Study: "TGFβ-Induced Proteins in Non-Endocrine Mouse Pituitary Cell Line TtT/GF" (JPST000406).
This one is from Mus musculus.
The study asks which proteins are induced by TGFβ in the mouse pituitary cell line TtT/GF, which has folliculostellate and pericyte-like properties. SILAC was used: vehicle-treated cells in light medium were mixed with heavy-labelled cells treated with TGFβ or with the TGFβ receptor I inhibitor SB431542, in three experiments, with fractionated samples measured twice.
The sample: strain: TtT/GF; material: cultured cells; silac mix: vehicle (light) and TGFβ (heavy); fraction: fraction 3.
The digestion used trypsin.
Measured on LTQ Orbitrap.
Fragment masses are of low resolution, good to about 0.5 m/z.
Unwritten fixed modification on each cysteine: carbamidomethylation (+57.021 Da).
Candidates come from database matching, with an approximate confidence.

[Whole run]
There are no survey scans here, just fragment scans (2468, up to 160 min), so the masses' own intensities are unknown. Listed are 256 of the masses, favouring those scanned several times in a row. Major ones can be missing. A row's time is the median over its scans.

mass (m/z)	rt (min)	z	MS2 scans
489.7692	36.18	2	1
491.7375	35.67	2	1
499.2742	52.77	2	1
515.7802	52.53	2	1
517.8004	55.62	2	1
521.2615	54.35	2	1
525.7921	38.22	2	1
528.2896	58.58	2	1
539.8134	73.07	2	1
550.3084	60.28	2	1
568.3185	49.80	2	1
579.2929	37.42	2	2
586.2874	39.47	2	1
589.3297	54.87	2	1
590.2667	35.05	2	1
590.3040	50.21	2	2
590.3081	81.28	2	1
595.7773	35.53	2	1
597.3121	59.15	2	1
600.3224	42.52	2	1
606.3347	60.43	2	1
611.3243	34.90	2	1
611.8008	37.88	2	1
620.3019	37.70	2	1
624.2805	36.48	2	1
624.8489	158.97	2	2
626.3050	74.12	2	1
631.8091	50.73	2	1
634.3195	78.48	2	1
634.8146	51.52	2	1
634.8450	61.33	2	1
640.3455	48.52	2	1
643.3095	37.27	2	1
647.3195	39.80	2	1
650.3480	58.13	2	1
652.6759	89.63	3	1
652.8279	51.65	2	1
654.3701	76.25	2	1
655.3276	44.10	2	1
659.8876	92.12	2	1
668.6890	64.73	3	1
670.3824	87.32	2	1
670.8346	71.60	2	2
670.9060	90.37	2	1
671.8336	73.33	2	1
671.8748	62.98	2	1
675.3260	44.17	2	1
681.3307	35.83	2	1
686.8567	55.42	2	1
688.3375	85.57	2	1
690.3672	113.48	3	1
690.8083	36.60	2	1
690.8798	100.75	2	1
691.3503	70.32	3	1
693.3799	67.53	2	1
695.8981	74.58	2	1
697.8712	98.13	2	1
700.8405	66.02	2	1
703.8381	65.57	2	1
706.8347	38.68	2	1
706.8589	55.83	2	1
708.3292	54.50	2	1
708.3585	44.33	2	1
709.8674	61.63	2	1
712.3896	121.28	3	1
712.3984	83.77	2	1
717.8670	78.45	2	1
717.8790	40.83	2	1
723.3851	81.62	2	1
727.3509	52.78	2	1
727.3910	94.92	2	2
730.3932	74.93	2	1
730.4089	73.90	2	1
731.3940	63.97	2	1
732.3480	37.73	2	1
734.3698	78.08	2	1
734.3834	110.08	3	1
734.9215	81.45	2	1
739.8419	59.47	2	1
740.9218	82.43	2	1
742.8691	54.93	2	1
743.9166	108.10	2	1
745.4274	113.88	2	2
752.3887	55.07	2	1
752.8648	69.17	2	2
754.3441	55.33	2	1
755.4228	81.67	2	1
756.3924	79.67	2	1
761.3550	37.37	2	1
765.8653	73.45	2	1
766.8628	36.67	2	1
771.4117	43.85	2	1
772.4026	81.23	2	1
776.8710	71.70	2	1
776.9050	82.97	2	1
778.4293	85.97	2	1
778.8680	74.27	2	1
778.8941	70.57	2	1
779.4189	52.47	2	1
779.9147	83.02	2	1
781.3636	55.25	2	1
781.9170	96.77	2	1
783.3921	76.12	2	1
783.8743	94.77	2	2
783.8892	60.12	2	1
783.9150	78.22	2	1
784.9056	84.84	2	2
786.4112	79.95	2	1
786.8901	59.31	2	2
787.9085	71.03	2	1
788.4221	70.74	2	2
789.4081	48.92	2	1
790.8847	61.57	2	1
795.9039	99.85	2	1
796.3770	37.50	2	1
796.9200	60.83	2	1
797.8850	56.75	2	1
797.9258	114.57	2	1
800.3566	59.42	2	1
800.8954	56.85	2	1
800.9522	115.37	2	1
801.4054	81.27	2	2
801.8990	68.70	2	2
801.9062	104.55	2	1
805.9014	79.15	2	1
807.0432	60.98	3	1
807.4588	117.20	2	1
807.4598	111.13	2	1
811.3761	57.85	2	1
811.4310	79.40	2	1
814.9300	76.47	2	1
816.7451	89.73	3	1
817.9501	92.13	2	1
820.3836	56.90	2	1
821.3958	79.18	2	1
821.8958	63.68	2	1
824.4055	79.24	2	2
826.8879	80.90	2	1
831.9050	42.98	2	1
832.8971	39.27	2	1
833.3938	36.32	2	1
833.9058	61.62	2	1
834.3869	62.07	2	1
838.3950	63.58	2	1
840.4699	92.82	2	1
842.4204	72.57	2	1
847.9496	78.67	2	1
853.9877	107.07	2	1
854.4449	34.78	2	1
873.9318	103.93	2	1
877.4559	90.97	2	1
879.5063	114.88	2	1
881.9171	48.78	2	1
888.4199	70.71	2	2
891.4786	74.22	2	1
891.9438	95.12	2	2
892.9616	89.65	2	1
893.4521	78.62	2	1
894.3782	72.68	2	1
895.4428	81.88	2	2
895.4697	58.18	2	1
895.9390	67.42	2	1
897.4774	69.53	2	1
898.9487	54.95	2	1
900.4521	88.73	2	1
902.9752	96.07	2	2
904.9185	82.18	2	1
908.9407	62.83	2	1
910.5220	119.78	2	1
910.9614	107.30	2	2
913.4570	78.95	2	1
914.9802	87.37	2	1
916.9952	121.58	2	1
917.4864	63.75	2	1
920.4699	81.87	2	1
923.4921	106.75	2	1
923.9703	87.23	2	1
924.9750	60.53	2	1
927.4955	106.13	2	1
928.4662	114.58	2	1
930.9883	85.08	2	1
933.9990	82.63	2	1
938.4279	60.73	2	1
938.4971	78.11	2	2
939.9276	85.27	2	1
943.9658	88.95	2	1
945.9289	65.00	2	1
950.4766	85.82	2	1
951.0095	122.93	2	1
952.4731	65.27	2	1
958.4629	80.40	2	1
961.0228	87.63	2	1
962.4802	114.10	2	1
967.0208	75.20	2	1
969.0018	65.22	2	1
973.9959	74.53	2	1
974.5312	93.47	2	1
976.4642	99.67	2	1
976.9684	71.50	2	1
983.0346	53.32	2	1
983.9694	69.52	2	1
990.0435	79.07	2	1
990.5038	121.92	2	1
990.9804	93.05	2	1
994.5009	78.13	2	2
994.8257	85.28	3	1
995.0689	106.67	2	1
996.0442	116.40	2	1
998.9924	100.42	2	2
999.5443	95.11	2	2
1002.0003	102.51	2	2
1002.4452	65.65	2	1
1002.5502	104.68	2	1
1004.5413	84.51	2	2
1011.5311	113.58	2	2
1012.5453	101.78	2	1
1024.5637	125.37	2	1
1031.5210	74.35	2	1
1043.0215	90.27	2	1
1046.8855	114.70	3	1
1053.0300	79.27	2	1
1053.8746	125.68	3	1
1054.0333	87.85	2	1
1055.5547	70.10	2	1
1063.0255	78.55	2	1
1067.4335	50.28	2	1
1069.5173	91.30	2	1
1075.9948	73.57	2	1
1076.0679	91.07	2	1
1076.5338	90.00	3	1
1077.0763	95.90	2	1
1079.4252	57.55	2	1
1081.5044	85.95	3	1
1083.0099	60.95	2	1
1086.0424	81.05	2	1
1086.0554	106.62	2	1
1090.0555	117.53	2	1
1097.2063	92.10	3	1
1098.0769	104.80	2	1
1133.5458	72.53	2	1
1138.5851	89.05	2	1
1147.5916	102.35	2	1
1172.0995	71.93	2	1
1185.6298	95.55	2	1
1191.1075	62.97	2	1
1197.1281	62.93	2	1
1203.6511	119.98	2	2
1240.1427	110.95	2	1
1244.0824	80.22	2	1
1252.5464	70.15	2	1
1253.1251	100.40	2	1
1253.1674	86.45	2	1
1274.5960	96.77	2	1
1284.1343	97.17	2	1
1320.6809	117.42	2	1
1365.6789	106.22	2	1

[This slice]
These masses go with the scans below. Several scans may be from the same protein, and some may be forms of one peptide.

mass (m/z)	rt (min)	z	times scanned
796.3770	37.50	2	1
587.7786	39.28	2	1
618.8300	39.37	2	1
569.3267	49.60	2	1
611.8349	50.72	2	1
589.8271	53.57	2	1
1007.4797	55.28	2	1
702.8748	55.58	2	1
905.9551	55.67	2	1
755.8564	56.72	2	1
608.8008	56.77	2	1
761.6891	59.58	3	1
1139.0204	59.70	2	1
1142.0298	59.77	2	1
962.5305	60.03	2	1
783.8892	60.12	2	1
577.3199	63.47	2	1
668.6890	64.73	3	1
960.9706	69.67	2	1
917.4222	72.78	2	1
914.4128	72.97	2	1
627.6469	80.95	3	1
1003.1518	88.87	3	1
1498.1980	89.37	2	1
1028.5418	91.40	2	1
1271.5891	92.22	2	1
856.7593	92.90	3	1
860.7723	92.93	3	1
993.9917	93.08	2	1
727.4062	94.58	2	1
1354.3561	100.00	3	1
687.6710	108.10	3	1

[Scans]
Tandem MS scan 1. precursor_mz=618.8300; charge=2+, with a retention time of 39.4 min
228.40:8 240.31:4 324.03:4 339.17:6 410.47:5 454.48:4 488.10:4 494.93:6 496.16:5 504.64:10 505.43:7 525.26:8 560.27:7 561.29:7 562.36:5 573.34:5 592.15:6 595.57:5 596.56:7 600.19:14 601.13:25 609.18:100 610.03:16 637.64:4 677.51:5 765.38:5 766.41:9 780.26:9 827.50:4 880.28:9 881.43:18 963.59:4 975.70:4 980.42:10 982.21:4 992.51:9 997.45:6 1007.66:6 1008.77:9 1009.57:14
Top candidate: LNQDQLDAVSK(+6.02)
Chance of being right: 0.99
Protein: Caprin-1 (Caprin1, Q60865)
Ion assignments:
881.43,y8
1009.57,y9
980.42,b9-NH3
766.41,y7
880.28,b8-H2O
992.51,y9-NH3
525.26,y5
997.45,b9
827.50,b7

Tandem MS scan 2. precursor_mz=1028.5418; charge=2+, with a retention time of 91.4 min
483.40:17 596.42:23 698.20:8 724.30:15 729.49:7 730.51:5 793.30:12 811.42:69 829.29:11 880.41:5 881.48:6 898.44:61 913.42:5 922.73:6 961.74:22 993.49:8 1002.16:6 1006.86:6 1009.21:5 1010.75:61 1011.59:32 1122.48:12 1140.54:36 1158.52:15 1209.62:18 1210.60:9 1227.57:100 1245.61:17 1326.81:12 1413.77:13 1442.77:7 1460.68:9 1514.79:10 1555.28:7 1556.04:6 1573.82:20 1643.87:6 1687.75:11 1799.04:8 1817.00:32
Top candidate: VLSLETSVSELSSQLNESK(+6.02)
Chance of being right: 0.99
Protein: Early endosome antigen 1 (Eea1, Q8BL66)
Ion assignments:
1227.57,y11
811.42,y7
898.44,y8
1140.54,y10
1817.00,b17
596.42,y5
1573.82,b15
1209.62,y11-H2O
483.40,y4
1245.61,b12
724.30,y6
1158.52,b11
1413.77,y13
1326.81,y12
793.30,y7-H2O
1122.48,y10-H2O
1687.75,b16
829.29,b8
1514.79,y14
1460.68,b14
1210.60,y11-H2O 13C
1799.04,b17-H2O
993.49,y9-H2O
1442.77,b14-H2O
881.48,y8-NH3
1643.87,y15
922.73,y17++
913.42,y17-H2O++
880.41,y8-H2O

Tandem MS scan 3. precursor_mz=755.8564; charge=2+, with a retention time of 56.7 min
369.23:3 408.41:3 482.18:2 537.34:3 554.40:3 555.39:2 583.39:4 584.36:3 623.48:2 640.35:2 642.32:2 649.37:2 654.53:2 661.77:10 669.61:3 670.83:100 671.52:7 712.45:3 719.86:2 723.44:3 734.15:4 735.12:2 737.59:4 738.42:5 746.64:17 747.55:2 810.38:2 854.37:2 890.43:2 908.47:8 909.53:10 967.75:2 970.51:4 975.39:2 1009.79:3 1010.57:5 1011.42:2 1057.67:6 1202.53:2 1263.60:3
Top candidate: GLPWSCSADEVQR(+6.02)
Chance of being right: 0.99
Protein: Heterogeneous nuclear ribonucleoprotein H (Hnrnph1, O35737)
Ion assignments:
670.83,y11++
746.64,p-H2O++
661.77,y11-H2O++
1057.67,y9
970.51,y8
537.34,y4
723.44,y6
408.41,y3
1202.53,b11
810.38,y7

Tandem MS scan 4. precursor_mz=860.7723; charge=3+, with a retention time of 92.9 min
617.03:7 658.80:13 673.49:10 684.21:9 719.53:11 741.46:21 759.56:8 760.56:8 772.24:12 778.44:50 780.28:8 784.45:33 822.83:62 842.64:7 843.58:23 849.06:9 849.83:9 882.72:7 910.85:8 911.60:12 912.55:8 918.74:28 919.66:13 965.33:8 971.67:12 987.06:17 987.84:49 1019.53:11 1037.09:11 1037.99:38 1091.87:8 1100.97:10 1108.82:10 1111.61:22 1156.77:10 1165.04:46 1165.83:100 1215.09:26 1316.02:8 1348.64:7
Top candidate: DDEFTHLYTLIVR(+6.02)PDNTYEVK(+6.02)
Chance of being right: 0.99
Protein: Calreticulin (Calr, P14211)
Ion assignments:
822.83,y20+++
1165.04,b19++
1037.99,y17++
784.45,y19+++
918.74,y15++
741.46,y6-H2O or y18+++
987.06,y16++
971.67,y8
911.60,b15++
673.49,y11++
1100.97,b18++
759.56,y6
780.28,y13++
617.03,y10++
1348.64,b11

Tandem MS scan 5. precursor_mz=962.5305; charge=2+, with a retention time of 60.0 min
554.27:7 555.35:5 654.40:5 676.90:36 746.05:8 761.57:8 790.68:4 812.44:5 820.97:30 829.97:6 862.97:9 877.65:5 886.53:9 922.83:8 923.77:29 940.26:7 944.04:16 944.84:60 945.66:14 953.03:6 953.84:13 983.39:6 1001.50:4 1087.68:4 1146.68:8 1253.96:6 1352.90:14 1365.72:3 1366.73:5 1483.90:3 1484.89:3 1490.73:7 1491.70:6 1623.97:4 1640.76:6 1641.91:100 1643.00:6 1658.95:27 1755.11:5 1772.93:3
Top candidate: QATVGDVNTDR(+6.02)PGLLDLK(+6.02)
Chance of being right: 0.90
Protein: Acyl-CoA-binding protein (Dbi, P31786)
Ion assignments:
1641.91,b16-NH3
676.90,y12++
820.97,b16-H2O++
923.77,y8
1658.95,b16
1352.90,y12
953.84,p-H2O++
886.53,b9
862.97,y16++
761.57,y7
1146.68,b11-NH3
554.27,b6-H2O
983.39,b10-H2O
1643.00,b16-NH3 13C
1253.96,y11
654.40,b7-NH3
1755.11,b17-NH3
1623.97,y15
1001.50,b10

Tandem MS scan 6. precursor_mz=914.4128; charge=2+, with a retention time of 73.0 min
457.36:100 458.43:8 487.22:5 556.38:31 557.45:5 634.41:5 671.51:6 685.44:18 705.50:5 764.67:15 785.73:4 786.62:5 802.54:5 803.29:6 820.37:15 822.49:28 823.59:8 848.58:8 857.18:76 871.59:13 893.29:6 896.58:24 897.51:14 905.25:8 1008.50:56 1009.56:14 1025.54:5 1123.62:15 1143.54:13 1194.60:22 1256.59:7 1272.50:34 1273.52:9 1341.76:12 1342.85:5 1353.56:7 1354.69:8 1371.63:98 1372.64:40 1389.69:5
Top candidate: DGQWFADWHEVPQGR
Chance of being right: 0.99
Protein: RNA cytosine C(5)-methyltransferase NSUN2 (Nsun2, Q1HFZ0)
Ion assignments:
457.36,y4
1371.63,b11
857.18,y14++
1008.50,y8
1372.64,b11 13C
1272.50,b10
556.38,y5
822.49,y7
1194.60,y10
685.44,y6
764.67,y12++
820.37,b7
1123.62,y9
1009.56,y8 13C
1143.54,b9
1341.76,y11
1273.52,b10 13C
905.25,p-H2O++
1354.69,b11-NH3
823.59,y7 13C
458.43,y4 13C
1353.56,b11-H2O
671.51,y11++
803.29,b7-NH3
557.45,y5 13C
705.50,b6
1342.85,y11 13C
487.22,b4
634.41,b5

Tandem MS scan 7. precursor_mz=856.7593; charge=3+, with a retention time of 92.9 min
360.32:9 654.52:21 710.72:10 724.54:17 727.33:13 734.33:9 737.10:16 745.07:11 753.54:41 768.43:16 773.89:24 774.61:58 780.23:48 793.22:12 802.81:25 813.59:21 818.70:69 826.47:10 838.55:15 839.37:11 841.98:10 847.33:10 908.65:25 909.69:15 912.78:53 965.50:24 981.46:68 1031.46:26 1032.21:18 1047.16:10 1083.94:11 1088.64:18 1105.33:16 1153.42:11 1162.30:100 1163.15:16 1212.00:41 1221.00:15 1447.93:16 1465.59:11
Against scan 4, the neutral mass is about 12.04 Da lighter. Shifted by that mass, divided by the ion's charge: that scan's y13++ to 774.61, y15++ to 912.78, y16++ to 981.46, y19+++ to 780.23, y20+++ to 818.70.
Top candidate: DDEFTHLYTLIVRPDNTYEVK
Chance of being right: 0.99
Protein: Calreticulin (Calr, P14211)
Ion assignments:
1162.30,b19++
818.70,y20+++
981.46,y16++
774.61,y13++
912.78,y15++
780.23,y19+++
753.54,y6
1212.00,b20++
908.65,b15++
802.81,b13++
965.50,y8 or b16++
654.52,y16+++
1088.64,b18-H2O++
1105.33,y18++
1447.93,b12
1221.00,y10
727.33,b6-H2O
1153.42,b19-H2O++
847.33,y14-H2O++
360.32,b3

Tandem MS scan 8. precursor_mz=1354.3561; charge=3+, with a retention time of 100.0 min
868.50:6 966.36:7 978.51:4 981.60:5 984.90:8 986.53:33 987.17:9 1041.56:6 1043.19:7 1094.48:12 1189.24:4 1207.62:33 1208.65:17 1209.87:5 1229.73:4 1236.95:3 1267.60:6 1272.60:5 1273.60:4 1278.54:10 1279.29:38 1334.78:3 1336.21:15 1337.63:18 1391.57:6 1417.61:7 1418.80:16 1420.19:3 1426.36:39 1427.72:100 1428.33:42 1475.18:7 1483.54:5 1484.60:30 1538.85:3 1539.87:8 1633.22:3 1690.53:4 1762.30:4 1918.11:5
Top candidate: IIPTLEEGLQLPSPTATSQLPLESDAVECLNYQHYK(+6.02)
Chance of being right: 0.90
Protein: Heterogeneous nuclear ribonucleoprotein K (Hnrnpk, P61979)
Ion assignments:
1427.72,y25++
1279.29,y34+++
1207.62,b11
986.53,y16++
1484.60,y26++
1208.65,b11 13C
1418.80,y25-H2O++
1094.48,b10
1278.54,y22-NH3++ or y22-H2O++
1475.18,y26-H2O++
966.36,b9
1391.57,b13
1918.11,y34++
1762.30,y31++
1633.22,y29++

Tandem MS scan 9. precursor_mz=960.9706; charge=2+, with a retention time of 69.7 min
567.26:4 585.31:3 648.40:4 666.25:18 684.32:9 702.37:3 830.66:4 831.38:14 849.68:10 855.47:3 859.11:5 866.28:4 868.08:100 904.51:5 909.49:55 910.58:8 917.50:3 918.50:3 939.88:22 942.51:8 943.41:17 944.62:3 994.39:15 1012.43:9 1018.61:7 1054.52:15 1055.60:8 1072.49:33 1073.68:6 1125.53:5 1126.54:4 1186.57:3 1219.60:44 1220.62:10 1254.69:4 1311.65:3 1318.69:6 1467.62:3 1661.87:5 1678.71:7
Top candidate: SVPMSTVFYPSDGVATEK(+6.02)
Chance of being right: 0.90
Protein: Transketolase (Tkt, P40142)
Ion assignments:
868.08,y16++
909.49,y9
1219.60,y11
1072.49,y10
1054.52,y10-H2O
994.39,b9-H2O
831.38,b8-H2O
1220.62,y11 13C
1012.43,b9
684.32,b7-H2O
1055.60,y10-H2O 13C
910.58,y9 13C
1073.68,y10 13C
1318.69,y12
859.11,y16-H2O++
702.37,b7
1311.65,b12
1467.62,b14
917.50,y17++
585.31,b6-H2O

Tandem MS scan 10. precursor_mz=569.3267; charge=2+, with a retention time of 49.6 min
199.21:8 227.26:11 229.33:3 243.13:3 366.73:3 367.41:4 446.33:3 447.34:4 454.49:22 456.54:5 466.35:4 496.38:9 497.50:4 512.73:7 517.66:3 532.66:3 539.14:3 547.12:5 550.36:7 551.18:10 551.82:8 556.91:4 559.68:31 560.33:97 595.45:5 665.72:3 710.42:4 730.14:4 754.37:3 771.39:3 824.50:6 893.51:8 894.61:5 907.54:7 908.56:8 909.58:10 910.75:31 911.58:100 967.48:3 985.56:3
Top candidate: LLSNDEVTIK(+6.02)
Chance of being right: 0.99
Protein: TFG protein (Tfg, Q9Z1A1)
Ion assignments:
911.58,y8
560.33,p-H2O++
227.26,b2
199.21,a2
893.51,y8-H2O
824.50,y7
595.45,y5
367.41,y3
710.42,y6
466.35,y4
967.48,b9-H2O
771.39,b7
985.56,b9
754.37,b7-NH3

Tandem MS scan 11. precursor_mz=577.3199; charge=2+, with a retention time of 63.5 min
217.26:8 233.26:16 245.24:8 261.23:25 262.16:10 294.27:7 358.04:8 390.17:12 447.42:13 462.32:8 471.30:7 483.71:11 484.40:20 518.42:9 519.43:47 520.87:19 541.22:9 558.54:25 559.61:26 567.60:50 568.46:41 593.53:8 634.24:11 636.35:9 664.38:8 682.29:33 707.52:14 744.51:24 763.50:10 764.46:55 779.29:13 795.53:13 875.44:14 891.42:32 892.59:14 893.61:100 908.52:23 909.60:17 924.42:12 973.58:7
Top candidate: IFEGANDILR(+6.02)
Chance of being right: 0.99
Protein: Very long-chain specific acyl-CoA dehydrogenase, mitochondrial (Acadvl, P50544)
Ion assignments:
893.61,y8
764.46,y7
261.23,b2
520.87,y9++
233.26,a2
707.52,y6
447.42,b4 or y8++
390.17,b3
636.35,y5
518.42,b5
973.58,b9
294.27,y2

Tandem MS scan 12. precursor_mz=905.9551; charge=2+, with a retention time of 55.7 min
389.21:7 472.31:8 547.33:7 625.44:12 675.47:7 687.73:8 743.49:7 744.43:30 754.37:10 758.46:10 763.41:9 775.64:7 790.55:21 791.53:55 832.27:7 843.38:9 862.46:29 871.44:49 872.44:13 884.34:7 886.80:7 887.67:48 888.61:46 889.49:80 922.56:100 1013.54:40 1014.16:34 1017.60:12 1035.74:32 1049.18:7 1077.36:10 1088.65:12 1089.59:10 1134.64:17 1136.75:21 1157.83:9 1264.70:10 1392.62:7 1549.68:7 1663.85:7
Top candidate: FSALQQTLPAENTDNR(+6.02)
Chance of being right: 0.99
Protein: Eukaryotic translation initiation factor 4 gamma 1 (Eif4g1, Q6NZJ6)
Ion assignments:
922.56,y8
889.49,b8
871.44,b8-H2O
1035.74,y9
1136.75,y10
872.44,b8-H2O 13C
625.44,y5
1017.60,y9-H2O
758.46,b7-H2O
1264.70,y11
754.37,y6
675.47,b6
1663.85,y15
547.33,b5
1392.62,y12

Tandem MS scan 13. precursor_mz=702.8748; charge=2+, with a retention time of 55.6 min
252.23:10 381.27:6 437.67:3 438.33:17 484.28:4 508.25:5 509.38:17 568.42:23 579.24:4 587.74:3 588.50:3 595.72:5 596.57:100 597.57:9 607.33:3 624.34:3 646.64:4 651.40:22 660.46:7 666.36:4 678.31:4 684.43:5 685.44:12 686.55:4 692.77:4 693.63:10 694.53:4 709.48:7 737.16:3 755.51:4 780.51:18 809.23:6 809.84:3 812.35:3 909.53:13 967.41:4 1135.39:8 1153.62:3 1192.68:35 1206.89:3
Top candidate: LVGPEEALSAGEAR(+6.02)
Chance of being right: 0.99
Protein: Multifunctional procollagen lysine hydroxylase and glycosyltransferase LH3 (Plod3, Q9R0E1)
Ion assignments:
596.57,y6
1192.68,y12
568.42,y11++
780.51,y8
509.38,y5
438.33,y4
909.53,y9
252.23,y2 or b3-H2O
597.57,y6 13C
709.48,y7
381.27,y3
646.64,y13++
607.33,b6-H2O
1153.62,b12

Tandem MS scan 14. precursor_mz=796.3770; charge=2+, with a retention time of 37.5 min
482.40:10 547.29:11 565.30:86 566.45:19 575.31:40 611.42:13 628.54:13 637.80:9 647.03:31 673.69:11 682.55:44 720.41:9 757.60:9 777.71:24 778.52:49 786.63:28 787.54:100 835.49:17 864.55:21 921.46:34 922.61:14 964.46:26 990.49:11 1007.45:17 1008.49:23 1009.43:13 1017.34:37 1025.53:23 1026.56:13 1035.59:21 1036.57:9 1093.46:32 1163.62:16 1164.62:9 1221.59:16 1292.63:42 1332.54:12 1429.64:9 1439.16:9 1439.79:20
Top candidate: R(+6.02)PAEDMEEEQAFK(+6.02)
Chance of being right: 0.99
Protein: Heterogeneous nuclear ribonucleoprotein K (Hnrnpk, P61979)
Ion assignments:
787.54,p-H2O++
1292.63,b11
575.31,b5
1017.34,y8
1093.46,b9
647.03,b11++
964.46,b8
1439.79,b12
835.49,b7
1221.59,b10
628.54,y5
611.42,y5-NH3 or b10++
1332.54,y11
547.29,a5 or b9++
482.40,y4-NH3
757.60,y6
1429.64,y12
720.41,b12++

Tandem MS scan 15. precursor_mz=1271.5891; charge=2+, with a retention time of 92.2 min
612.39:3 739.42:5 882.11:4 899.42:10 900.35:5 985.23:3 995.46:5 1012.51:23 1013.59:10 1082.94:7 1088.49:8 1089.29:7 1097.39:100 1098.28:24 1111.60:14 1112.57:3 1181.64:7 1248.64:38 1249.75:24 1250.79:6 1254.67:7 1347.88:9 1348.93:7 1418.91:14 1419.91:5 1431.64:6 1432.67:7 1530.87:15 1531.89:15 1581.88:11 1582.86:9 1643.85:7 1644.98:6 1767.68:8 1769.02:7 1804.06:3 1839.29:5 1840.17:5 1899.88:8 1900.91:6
Top candidate: YWPQEAGEYAVHVLCNSEDIR(+6.02)
Chance of being right: 0.99
Protein: Filamin-A (Flna, Q8BTM8)
Ion assignments:
1097.39,y19++
1248.64,y10
1249.75,y10 13C
1012.51,y8
1531.89,b13 13C
1530.87,b13
1111.60,y9
1418.91,y12
1581.88,y13
1013.59,y8 13C
899.42,y7
1582.86,y13 13C
1347.88,y11
1899.88,b16-H2O
1348.93,y11 13C
1432.67,b12 13C
1643.85,b14
1431.64,b12
1644.98,b14 13C
1419.91,y12 13C
995.46,y8-NH3
900.35,y7 13C
739.42,y6
1804.06,b15
1112.57,y9 13C

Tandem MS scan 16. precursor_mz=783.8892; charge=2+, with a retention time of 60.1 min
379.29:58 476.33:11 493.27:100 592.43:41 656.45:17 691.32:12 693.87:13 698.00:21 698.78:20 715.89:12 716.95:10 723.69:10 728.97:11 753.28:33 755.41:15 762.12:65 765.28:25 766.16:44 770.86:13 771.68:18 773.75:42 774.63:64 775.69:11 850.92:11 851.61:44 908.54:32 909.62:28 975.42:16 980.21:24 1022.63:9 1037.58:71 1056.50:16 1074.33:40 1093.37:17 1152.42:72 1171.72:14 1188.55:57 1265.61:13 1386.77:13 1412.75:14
Top candidate: IGMIDGECVVNPTR(+6.02)
Chance of being right: 0.99
Protein: Polyribonucleotide nucleotidyltransferase 1, mitochondrial (Pnpt1, Q8K1R3)
Ion assignments:
493.27,y4
1152.42,y10
1037.58,y9
774.63,p-H2O++
379.29,y3
1188.55,b11
851.61,y7
592.43,y5
1074.33,b10
975.42,b9
1056.50,b10-H2O
1265.61,y11
1386.77,b13
691.32,y6
476.33,y4-NH3

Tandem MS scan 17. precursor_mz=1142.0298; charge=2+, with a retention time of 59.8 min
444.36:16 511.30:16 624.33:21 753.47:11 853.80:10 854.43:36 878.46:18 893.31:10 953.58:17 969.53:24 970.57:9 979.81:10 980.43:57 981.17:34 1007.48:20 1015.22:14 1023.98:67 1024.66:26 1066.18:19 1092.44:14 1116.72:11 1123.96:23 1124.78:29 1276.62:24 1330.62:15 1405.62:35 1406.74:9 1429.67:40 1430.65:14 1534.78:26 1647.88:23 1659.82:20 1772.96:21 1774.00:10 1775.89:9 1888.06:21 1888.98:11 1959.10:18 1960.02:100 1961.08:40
Top candidate: VHSPSGALEECYVTEIDQDK(+6.02)
Chance of being right: 0.99
Protein: Filamin-A (Flna, Q8BTM8)
Ion assignments:
1960.02,y17
1023.98,y18++
980.43,y17++
1429.67,b13
1961.08,y17 13C
854.43,y7
1405.62,y11
1534.78,y12
1276.62,y10
1647.88,y13
1888.06,b17
1772.96,b16
624.33,y5
1659.82,b15
1007.48,b10
1066.18,b19++
878.46,b9
953.58,y8
511.30,y4
1330.62,b12
1015.22,y18-H2O++
1430.65,b13 13C
1092.44,y19++
753.47,y6
1888.98,b17 13C
1116.72,y9
1774.00,b16 13C
1406.74,y11 13C
1775.89,y15

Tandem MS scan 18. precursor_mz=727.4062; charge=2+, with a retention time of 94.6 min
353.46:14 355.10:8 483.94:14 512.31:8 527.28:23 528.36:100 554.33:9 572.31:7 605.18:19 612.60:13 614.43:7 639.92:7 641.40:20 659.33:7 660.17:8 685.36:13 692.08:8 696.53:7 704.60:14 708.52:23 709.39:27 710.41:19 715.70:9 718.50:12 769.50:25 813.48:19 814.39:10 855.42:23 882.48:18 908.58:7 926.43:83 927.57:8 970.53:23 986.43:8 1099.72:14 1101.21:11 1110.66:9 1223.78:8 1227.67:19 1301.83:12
Top candidate: VMLDLLQIPYDK(+6.02)
Chance of being right: 0.99
Protein: Inositol 1,4,5-trisphosphate-gated calcium channel ITPR3 (Itpr3, P70227)
Ion assignments:
528.36,y4
926.43,b8
769.50,y6
641.40,y5
813.48,b7
882.48,y7
685.36,b6
612.60,y10++
1301.83,b11
718.50,p-H2O++
814.39,b7 13C
1110.66,y9
554.33,b5-H2O
927.57,b8 13C
1223.78,y10
908.58,b8-H2O
572.31,b5

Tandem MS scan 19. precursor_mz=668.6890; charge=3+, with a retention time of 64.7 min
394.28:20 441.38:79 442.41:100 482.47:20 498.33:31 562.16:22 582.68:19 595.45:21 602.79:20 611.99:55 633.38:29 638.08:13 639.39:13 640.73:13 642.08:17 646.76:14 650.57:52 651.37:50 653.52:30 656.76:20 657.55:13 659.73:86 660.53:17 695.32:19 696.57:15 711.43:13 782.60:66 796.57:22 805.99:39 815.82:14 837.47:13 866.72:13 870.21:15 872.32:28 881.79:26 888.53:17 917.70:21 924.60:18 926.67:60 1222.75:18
Top candidate: EPVQQLTQAQVEQMQLK(+6.02)
Chance of being right: 0.99
Protein: Spermidine synthase (Srm, Q64674)
Ion assignments:
441.38,y7++
782.60,y6
926.67,b16++
611.99,b11++
805.99,b14++
498.33,b9++
653.52,y5
881.79,y7
796.57,b7
917.70,b16-H2O++
394.28,y3
695.32,b6
924.60,b8
1222.75,b11
870.21,b15++

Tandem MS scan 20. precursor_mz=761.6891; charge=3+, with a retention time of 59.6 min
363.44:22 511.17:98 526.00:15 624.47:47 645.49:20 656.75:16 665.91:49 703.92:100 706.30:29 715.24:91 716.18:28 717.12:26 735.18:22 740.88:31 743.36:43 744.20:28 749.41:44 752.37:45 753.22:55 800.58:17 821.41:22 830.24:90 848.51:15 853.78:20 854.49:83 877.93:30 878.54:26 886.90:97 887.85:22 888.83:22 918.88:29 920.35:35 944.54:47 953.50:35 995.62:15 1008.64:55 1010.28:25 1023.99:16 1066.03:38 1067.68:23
The same neutral mass as scan 17, in a different charge state and at about the same time. Shared peaks include scan 17's b9, b19++, y4, y5, y6, y7, y8 and y18++.
Top candidate: VHSPSGALEECYVTEIDQDK(+6.02)
Chance of being right: 0.99
Protein: Filamin-A (Flna, Q8BTM8)
Ion assignments:
511.17,y4
886.90,b16++
715.24,b13++
830.24,b15++
854.49,y7
753.22,y6
1008.64,b18++
665.91,b12++
944.54,b17++
624.47,y5
749.41,b8
1066.03,b19++
953.50,y8
877.93,b16-H2O++
706.30,b13-H2O++
878.54,b9
821.41,b15-H2O++
656.75,b12-H2O++
1023.99,y18++

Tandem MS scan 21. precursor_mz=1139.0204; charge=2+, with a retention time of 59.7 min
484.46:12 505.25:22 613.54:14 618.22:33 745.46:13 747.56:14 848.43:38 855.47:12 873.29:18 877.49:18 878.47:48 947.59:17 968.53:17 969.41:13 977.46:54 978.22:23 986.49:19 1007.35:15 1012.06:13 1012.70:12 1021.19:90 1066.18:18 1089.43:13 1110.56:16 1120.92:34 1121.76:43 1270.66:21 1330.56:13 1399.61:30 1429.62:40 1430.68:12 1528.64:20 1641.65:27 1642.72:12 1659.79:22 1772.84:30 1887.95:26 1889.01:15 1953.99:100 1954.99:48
Relative to scan 17, this peptide measures about 6.02 Da lighter. Recurring here: scan 17's b9, b10, b12, b13, b15, b16, b17 and b19++. Shifted by that mass: scan 17's y4 to 505.25, y6 to 747.56, y7 to 848.43, y8 to 947.59, y9 to 1110.56.
Top candidate: VHSPSGALEECYVTEIDQDK
Chance of being right: 0.99
Protein: Filamin-A (Flna, Q8BTM8)
Ion assignments:
1953.99,y17
1021.19,y18++
977.46,y17++
878.47,b9
1954.99,y17 13C
1429.62,b13
848.43,y7
618.22,y5 or b7-H2O
1399.61,y11
1772.84,b16
1641.65,y13 or b15-H2O
1887.95,b17
505.25,y4
1659.79,b15
1270.66,y10
1528.64,y12
1066.18,b19++
947.59,y8
968.53,y17-H2O++
1110.56,y9
1007.35,b10
1889.01,b17 13C
747.56,y6
1330.56,b12
1089.43,y19++
1012.06,y18-H2O++
1430.68,b13 13C

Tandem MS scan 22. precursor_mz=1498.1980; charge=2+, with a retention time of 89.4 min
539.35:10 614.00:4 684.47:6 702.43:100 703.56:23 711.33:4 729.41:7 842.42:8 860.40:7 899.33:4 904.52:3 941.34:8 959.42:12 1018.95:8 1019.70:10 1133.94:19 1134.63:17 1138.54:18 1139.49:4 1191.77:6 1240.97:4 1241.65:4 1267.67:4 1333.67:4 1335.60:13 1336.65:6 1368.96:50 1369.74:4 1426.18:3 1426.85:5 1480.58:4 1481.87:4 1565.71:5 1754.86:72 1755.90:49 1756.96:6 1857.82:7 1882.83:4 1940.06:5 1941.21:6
Top candidate: SGDAAIVDMVPGKPMCVESFSDYPPLGR
Chance of being right: 0.99
Protein: Elongation factor 1-alpha 1 (Eef1a1, P10126)
Ion assignments:
702.43,y6
1754.86,y15
1368.96,y25++
1755.90,y15 13C
703.56,y6 13C
1133.94,y20++
1138.54,y10
959.42,b10
539.35,y5
1018.95,y18++
941.34,b10-H2O
842.42,b9-H2O
729.41,b8
1857.82,b18
860.40,b9
1941.21,y17 13C
684.47,y6-H2O
1191.77,y21++
1940.06,y17
1139.49,y10 13C
1241.65,b13
1267.67,y11
1882.83,y16
711.33,b8-H2O
904.52,y8
1426.18,y26++

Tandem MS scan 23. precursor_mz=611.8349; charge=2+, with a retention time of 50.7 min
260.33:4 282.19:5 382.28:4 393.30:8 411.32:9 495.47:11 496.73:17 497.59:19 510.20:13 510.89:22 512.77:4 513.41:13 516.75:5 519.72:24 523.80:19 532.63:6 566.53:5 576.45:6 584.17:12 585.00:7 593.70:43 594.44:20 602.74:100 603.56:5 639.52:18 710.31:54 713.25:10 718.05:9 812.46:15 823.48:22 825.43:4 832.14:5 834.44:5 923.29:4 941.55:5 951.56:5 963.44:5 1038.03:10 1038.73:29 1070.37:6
Top candidate: ALSQLAEVEEK(+6.02)
Chance of being right: 0.99
Protein: Sorting nexin-2 (Snx2, Q9CWK8) (or a close relative)
Ion assignments:
602.74,p-H2O++
710.31,y6
1038.73,y9
519.72,y9++
823.48,y7
510.89,y9-H2O++
639.52,y5
812.46,b8
510.20,y4
513.41,b5
584.17,b6
495.47,b5-H2O
713.25,b7
411.32,y3
393.30,y3-H2O
1070.37,b10
576.45,y10++
951.56,y8
282.19,y2
566.53,b6-H2O
941.55,b9
923.29,b9-H2O
382.28,b4-H2O

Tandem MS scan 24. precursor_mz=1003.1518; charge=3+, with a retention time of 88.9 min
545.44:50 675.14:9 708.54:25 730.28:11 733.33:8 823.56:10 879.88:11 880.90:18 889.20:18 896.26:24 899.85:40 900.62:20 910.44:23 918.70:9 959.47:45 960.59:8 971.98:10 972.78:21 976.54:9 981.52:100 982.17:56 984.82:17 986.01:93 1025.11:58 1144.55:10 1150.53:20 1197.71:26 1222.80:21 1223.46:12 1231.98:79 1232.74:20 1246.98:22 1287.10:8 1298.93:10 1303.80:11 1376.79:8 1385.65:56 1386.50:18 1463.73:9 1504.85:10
Compared with scan 22, this peptide measures about 12.05 Da heavier. Recurring here: that scan's b10. Moved by the same mass, divided by the ion's charge: scan 22's y18++ to 1025.11, y21++ to 1197.71.
Top candidate: SGDAAIVDMVPGK(+6.02)PMCVESFSDYPPLGR(+6.02)
Chance of being right: 0.90
Protein: Elongation factor 1-alpha 1 (Eef1a1, P10126)
Ion assignments:
1231.98,b23++
1025.11,y18++
1385.65,b26++
545.44,y5
959.47,b10
1197.71,y21++
708.54,y6
910.44,y8
1246.98,y22++
1150.53,b22++
880.90,y15++
1303.80,y23++
823.56,y7
1144.55,y10
960.59,b10 13C
1376.79,b26-H2O++

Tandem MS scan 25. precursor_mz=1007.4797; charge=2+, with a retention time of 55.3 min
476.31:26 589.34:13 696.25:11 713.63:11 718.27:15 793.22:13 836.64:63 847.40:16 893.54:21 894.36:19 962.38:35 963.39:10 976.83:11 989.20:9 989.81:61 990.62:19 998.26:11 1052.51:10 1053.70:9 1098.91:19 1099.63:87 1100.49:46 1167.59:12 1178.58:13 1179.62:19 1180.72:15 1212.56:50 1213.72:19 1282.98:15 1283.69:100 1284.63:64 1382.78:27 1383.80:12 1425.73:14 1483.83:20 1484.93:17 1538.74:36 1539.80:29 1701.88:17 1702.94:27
Top candidate: NLDSTTVAIHDEEIYCK(+6.02)
Chance of being right: 0.99
Protein: Cysteine and glycine-rich protein 2 (Csrp2, P97314)
Ion assignments:
1283.69,y10
1099.63,y8
1284.63,y10 13C
836.64,y14++
1212.56,y9
1100.49,y8 13C
1538.74,b14
962.38,y7
1539.80,b14 13C
1382.78,y11
476.31,y3
1483.83,y12
1213.72,y9 13C
1484.93,y12 13C
1701.88,b15
847.40,y6
718.27,y5
1425.73,b13
589.34,y4
793.22,y13++
1383.80,y11 13C
1167.59,b11
713.63,b13++ or b7-H2O
1052.51,b10
963.39,y7 13C

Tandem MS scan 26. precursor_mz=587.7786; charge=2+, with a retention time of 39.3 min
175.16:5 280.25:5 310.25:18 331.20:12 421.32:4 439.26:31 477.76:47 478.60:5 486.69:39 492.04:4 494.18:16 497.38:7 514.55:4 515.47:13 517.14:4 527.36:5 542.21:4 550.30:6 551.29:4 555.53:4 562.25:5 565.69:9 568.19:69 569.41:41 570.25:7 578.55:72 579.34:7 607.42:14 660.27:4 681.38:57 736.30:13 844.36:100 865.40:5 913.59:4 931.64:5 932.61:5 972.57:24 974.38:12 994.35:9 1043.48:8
Top candidate: MAQYLEEER(+6.02)
Chance of being right: 0.99
Protein: Coiled-coil domain-containing protein 6 (Ccdc6, D3YZP9)
Ion assignments:
844.36,y6
578.55,p-H2O++
568.19,y4
681.38,y5
477.76,y7-H2O++
486.69,y7++
439.26,y3
972.57,y7
310.25,y2
494.18,b4
607.42,b5
736.30,b6
331.20,b3
994.35,b8
1043.48,y8
550.30,y4-H2O
175.16,a2
865.40,b7
421.32,y3-H2O

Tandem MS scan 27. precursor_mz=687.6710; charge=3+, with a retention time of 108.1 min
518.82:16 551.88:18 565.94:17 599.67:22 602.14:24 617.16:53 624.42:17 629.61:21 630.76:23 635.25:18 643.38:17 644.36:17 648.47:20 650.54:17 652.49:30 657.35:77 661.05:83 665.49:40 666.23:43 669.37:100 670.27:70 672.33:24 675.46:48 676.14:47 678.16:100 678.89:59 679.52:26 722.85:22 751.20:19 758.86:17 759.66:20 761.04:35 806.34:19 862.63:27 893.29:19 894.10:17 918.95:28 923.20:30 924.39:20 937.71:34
Top candidate: VPSTETEALASNLMGMFEK(+6.02)
Chance of being right: 0.45
Protein: Rab GDP dissociation inhibitor alpha (Gdi1, P50396), if the peptide is right
Ion assignments:
657.35,b13++
617.16,y5
722.85,b14++

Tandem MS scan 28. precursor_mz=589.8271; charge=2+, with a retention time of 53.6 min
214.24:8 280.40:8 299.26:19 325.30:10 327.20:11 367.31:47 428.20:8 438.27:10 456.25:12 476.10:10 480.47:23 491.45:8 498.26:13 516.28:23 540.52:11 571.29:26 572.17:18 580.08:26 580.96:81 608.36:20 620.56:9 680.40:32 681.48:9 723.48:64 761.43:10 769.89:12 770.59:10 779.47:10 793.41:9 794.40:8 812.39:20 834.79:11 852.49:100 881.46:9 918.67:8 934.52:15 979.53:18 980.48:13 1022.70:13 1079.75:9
Top candidate: VGGLEDQLSVR(+6.02)
Chance of being right: 0.99
Protein: Cytokine receptor-like factor 1 (Crlf1, Q9JM58)
Ion assignments:
852.49,y7
580.96,p-H2O++
723.48,y6
367.31,y3
571.29,b6
480.47,y4
608.36,y5
812.39,b8
299.26,a4
1022.70,y9
456.25,b5
327.20,b4
540.52,y10++
438.27,b5-H2O
881.46,b9-H2O
1079.75,y10
428.20,a5
214.24,b3

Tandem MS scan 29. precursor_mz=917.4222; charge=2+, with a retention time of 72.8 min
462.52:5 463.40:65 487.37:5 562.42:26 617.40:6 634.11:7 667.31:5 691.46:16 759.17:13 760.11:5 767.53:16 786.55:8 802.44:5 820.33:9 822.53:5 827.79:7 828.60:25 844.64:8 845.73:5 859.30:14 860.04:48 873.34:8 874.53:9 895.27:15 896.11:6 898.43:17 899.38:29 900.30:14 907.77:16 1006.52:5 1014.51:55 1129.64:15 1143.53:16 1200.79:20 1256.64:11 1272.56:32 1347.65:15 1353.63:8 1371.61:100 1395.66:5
Against scan 6, the neutral mass is about 6.02 Da heavier. Shared peaks include scan 6's b4, b7, b9, b10 and b11. Shifted by that mass: that scan's y4 to 463.40, y5 to 562.42, y6 to 691.46, y7 to 828.60, y8 to 1014.51.
Top candidate: DGQWFADWHEVPQGR(+6.02)
Chance of being right: 0.99
Protein: RNA cytosine C(5)-methyltransferase NSUN2 (Nsun2, Q1HFZ0)
Ion assignments:
1371.61,b11
463.40,y4
1014.51,y8
860.04,y14++
1272.56,b10
562.42,y5
828.60,y7
1200.79,y10
691.46,y6
1143.53,b9
767.53,y12++
1347.65,y11
1129.64,y9
820.33,b7
1353.63,b11-H2O
617.40,b5-NH3
487.37,b4
822.53,y13-H2O++
802.44,b7-H2O
1006.52,b8

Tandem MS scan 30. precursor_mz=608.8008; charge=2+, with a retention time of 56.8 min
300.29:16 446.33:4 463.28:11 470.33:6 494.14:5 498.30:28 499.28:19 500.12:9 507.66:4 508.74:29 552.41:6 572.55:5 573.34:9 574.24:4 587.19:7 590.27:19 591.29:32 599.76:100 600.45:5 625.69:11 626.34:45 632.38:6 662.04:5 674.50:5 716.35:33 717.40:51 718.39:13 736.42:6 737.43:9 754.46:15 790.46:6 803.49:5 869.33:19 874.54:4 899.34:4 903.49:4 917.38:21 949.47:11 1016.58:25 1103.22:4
Top candidate: LSFDQPNDFK(+6.02)
Chance of being right: 0.99
Protein: Basement membrane-specific heparan sulfate proteoglycan core protein (Hspg2, E9PZ16)
Ion assignments:
599.76,p-H2O++
626.34,y5
591.29,b5
508.74,y8++
1016.58,y8
917.38,b8
869.33,y7
300.29,y2
754.46,y6
463.28,b4
573.34,b5-H2O
737.43,y6-NH3
736.42,y6-H2O
552.41,y9++
899.34,b8-H2O

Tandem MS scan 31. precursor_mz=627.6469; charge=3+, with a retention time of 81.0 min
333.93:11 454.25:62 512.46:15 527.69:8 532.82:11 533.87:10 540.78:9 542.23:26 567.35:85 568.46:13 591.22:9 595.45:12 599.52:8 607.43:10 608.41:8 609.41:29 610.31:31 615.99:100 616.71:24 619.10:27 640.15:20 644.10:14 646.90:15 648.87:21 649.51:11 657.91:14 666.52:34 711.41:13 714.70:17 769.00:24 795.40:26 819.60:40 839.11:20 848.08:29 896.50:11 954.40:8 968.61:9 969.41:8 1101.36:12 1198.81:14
Top candidate: WGTDEDK(+6.02)FTEVLCLR(+6.02)
Chance of being right: 0.99
Protein: Annexin A3 (Anxa3, O35639)
Ion assignments:
567.35,y4
454.25,y3
819.60,y13++
666.52,y5
848.08,y14++
795.40,y6
769.00,y12++
648.87,b11-H2O++
839.11,y14-H2O++
714.70,b12++
646.90,y10++
657.91,b11++
711.41,y11++
568.46,y4 13C
896.50,y7
333.93,y5++
599.52,b10-H2O++

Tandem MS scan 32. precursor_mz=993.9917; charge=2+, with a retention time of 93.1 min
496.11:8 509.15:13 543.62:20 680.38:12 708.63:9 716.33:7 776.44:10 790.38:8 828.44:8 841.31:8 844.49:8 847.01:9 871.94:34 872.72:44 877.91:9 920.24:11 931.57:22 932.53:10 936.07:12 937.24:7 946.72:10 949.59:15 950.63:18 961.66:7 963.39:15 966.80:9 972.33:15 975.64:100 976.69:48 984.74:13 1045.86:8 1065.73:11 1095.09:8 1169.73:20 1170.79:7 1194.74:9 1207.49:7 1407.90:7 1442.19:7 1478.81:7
Top candidate: SSMSVTSLEDELQASIQR(+6.02)
Chance of being right: 0.90
Protein: Sideroflexin-1 (Sfxn1, Q99JR1)
Ion assignments:
950.63,y8
680.38,b7
1065.73,y9
708.63,y6
1194.74,y10
1407.90,b13

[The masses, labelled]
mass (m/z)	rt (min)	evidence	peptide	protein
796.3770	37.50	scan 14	R(+6.02)PAEDMEEEQAFK(+6.02)	Hnrnpk
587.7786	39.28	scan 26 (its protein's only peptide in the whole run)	MAQYLEEER(+6.02)	Ccdc6 (rests on one peptide)
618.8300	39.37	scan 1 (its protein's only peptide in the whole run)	LNQDQLDAVSK(+6.02)	Caprin1 (rests on one peptide)
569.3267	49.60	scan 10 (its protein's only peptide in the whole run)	LLSNDEVTIK(+6.02)	Tfg (rests on one peptide)
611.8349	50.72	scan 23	ALSQLAEVEEK(+6.02)	Snx2 (or a close relative)
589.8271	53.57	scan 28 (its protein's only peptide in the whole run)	VGGLEDQLSVR(+6.02)	Crlf1 (rests on one peptide)
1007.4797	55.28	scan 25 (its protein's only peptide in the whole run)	NLDSTTVAIHDEEIYCK(+6.02)	Csrp2 (rests on one peptide)
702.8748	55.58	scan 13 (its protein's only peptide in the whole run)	LVGPEEALSAGEAR(+6.02)	Plod3 (rests on one peptide)
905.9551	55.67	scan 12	FSALQQTLPAENTDNR(+6.02)	Eif4g1
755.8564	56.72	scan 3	GLPWSCSADEVQR(+6.02)	Hnrnph1
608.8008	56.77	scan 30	LSFDQPNDFK(+6.02)	Hspg2
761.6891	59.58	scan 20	VHSPSGALEECYVTEIDQDK(+6.02)	Flna
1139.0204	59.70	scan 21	VHSPSGALEECYVTEIDQDK	Flna
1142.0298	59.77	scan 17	VHSPSGALEECYVTEIDQDK(+6.02)	Flna
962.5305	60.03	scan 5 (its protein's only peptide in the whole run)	QATVGDVNTDR(+6.02)PGLLDLK(+6.02)	Dbi (rests on one peptide)
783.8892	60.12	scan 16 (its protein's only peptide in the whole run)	IGMIDGECVVNPTR(+6.02)	Pnpt1 (rests on one peptide)
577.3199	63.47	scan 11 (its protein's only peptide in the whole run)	IFEGANDILR(+6.02)	Acadvl (rests on one peptide)
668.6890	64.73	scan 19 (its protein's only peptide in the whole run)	EPVQQLTQAQVEQMQLK(+6.02)	Srm (rests on one peptide)
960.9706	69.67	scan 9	SVPMSTVFYPSDGVATEK(+6.02)	Tkt
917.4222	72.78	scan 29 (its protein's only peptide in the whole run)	DGQWFADWHEVPQGR(+6.02)	Nsun2 (rests on one peptide)
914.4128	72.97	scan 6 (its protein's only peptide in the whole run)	DGQWFADWHEVPQGR	Nsun2 (rests on one peptide)
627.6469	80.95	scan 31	WGTDEDK(+6.02)FTEVLCLR(+6.02)	Anxa3
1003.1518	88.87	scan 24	SGDAAIVDMVPGK(+6.02)PMCVESFSDYPPLGR(+6.02)	Eef1a1
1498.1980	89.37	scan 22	SGDAAIVDMVPGKPMCVESFSDYPPLGR	Eef1a1
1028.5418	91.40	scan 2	VLSLETSVSELSSQLNESK(+6.02)	Eea1
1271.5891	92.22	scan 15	YWPQEAGEYAVHVLCNSEDIR(+6.02)	Flna
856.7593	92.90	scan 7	DDEFTHLYTLIVRPDNTYEVK	Calr
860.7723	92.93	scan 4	DDEFTHLYTLIVR(+6.02)PDNTYEVK(+6.02)	Calr
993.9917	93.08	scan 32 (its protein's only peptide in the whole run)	SSMSVTSLEDELQASIQR(+6.02)	Sfxn1 (rests on one peptide)
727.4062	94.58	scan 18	VMLDLLQIPYDK(+6.02)	Itpr3
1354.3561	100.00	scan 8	IIPTLEEGLQLPSPTATSQLPLESDAVECLNYQHYK(+6.02)	Hnrnpk
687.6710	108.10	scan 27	VPSTETEALASNLMGMFEK(+6.02) (only a guess)	Gdi1, if the peptide is right

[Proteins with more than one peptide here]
- Scans 8 and 14: 2 peptides of Heterogeneous nuclear ribonucleoprotein K (Hnrnpk, P61979). These scans cover residues 22-34 and 104-139 of its 463 residues.
- Scans 15, 17, 20 and 21: 2 peptides of Filamin-A (Flna, Q8BTM8). These scans cover residues 635-655 and 2368-2387 of its 2647 residues.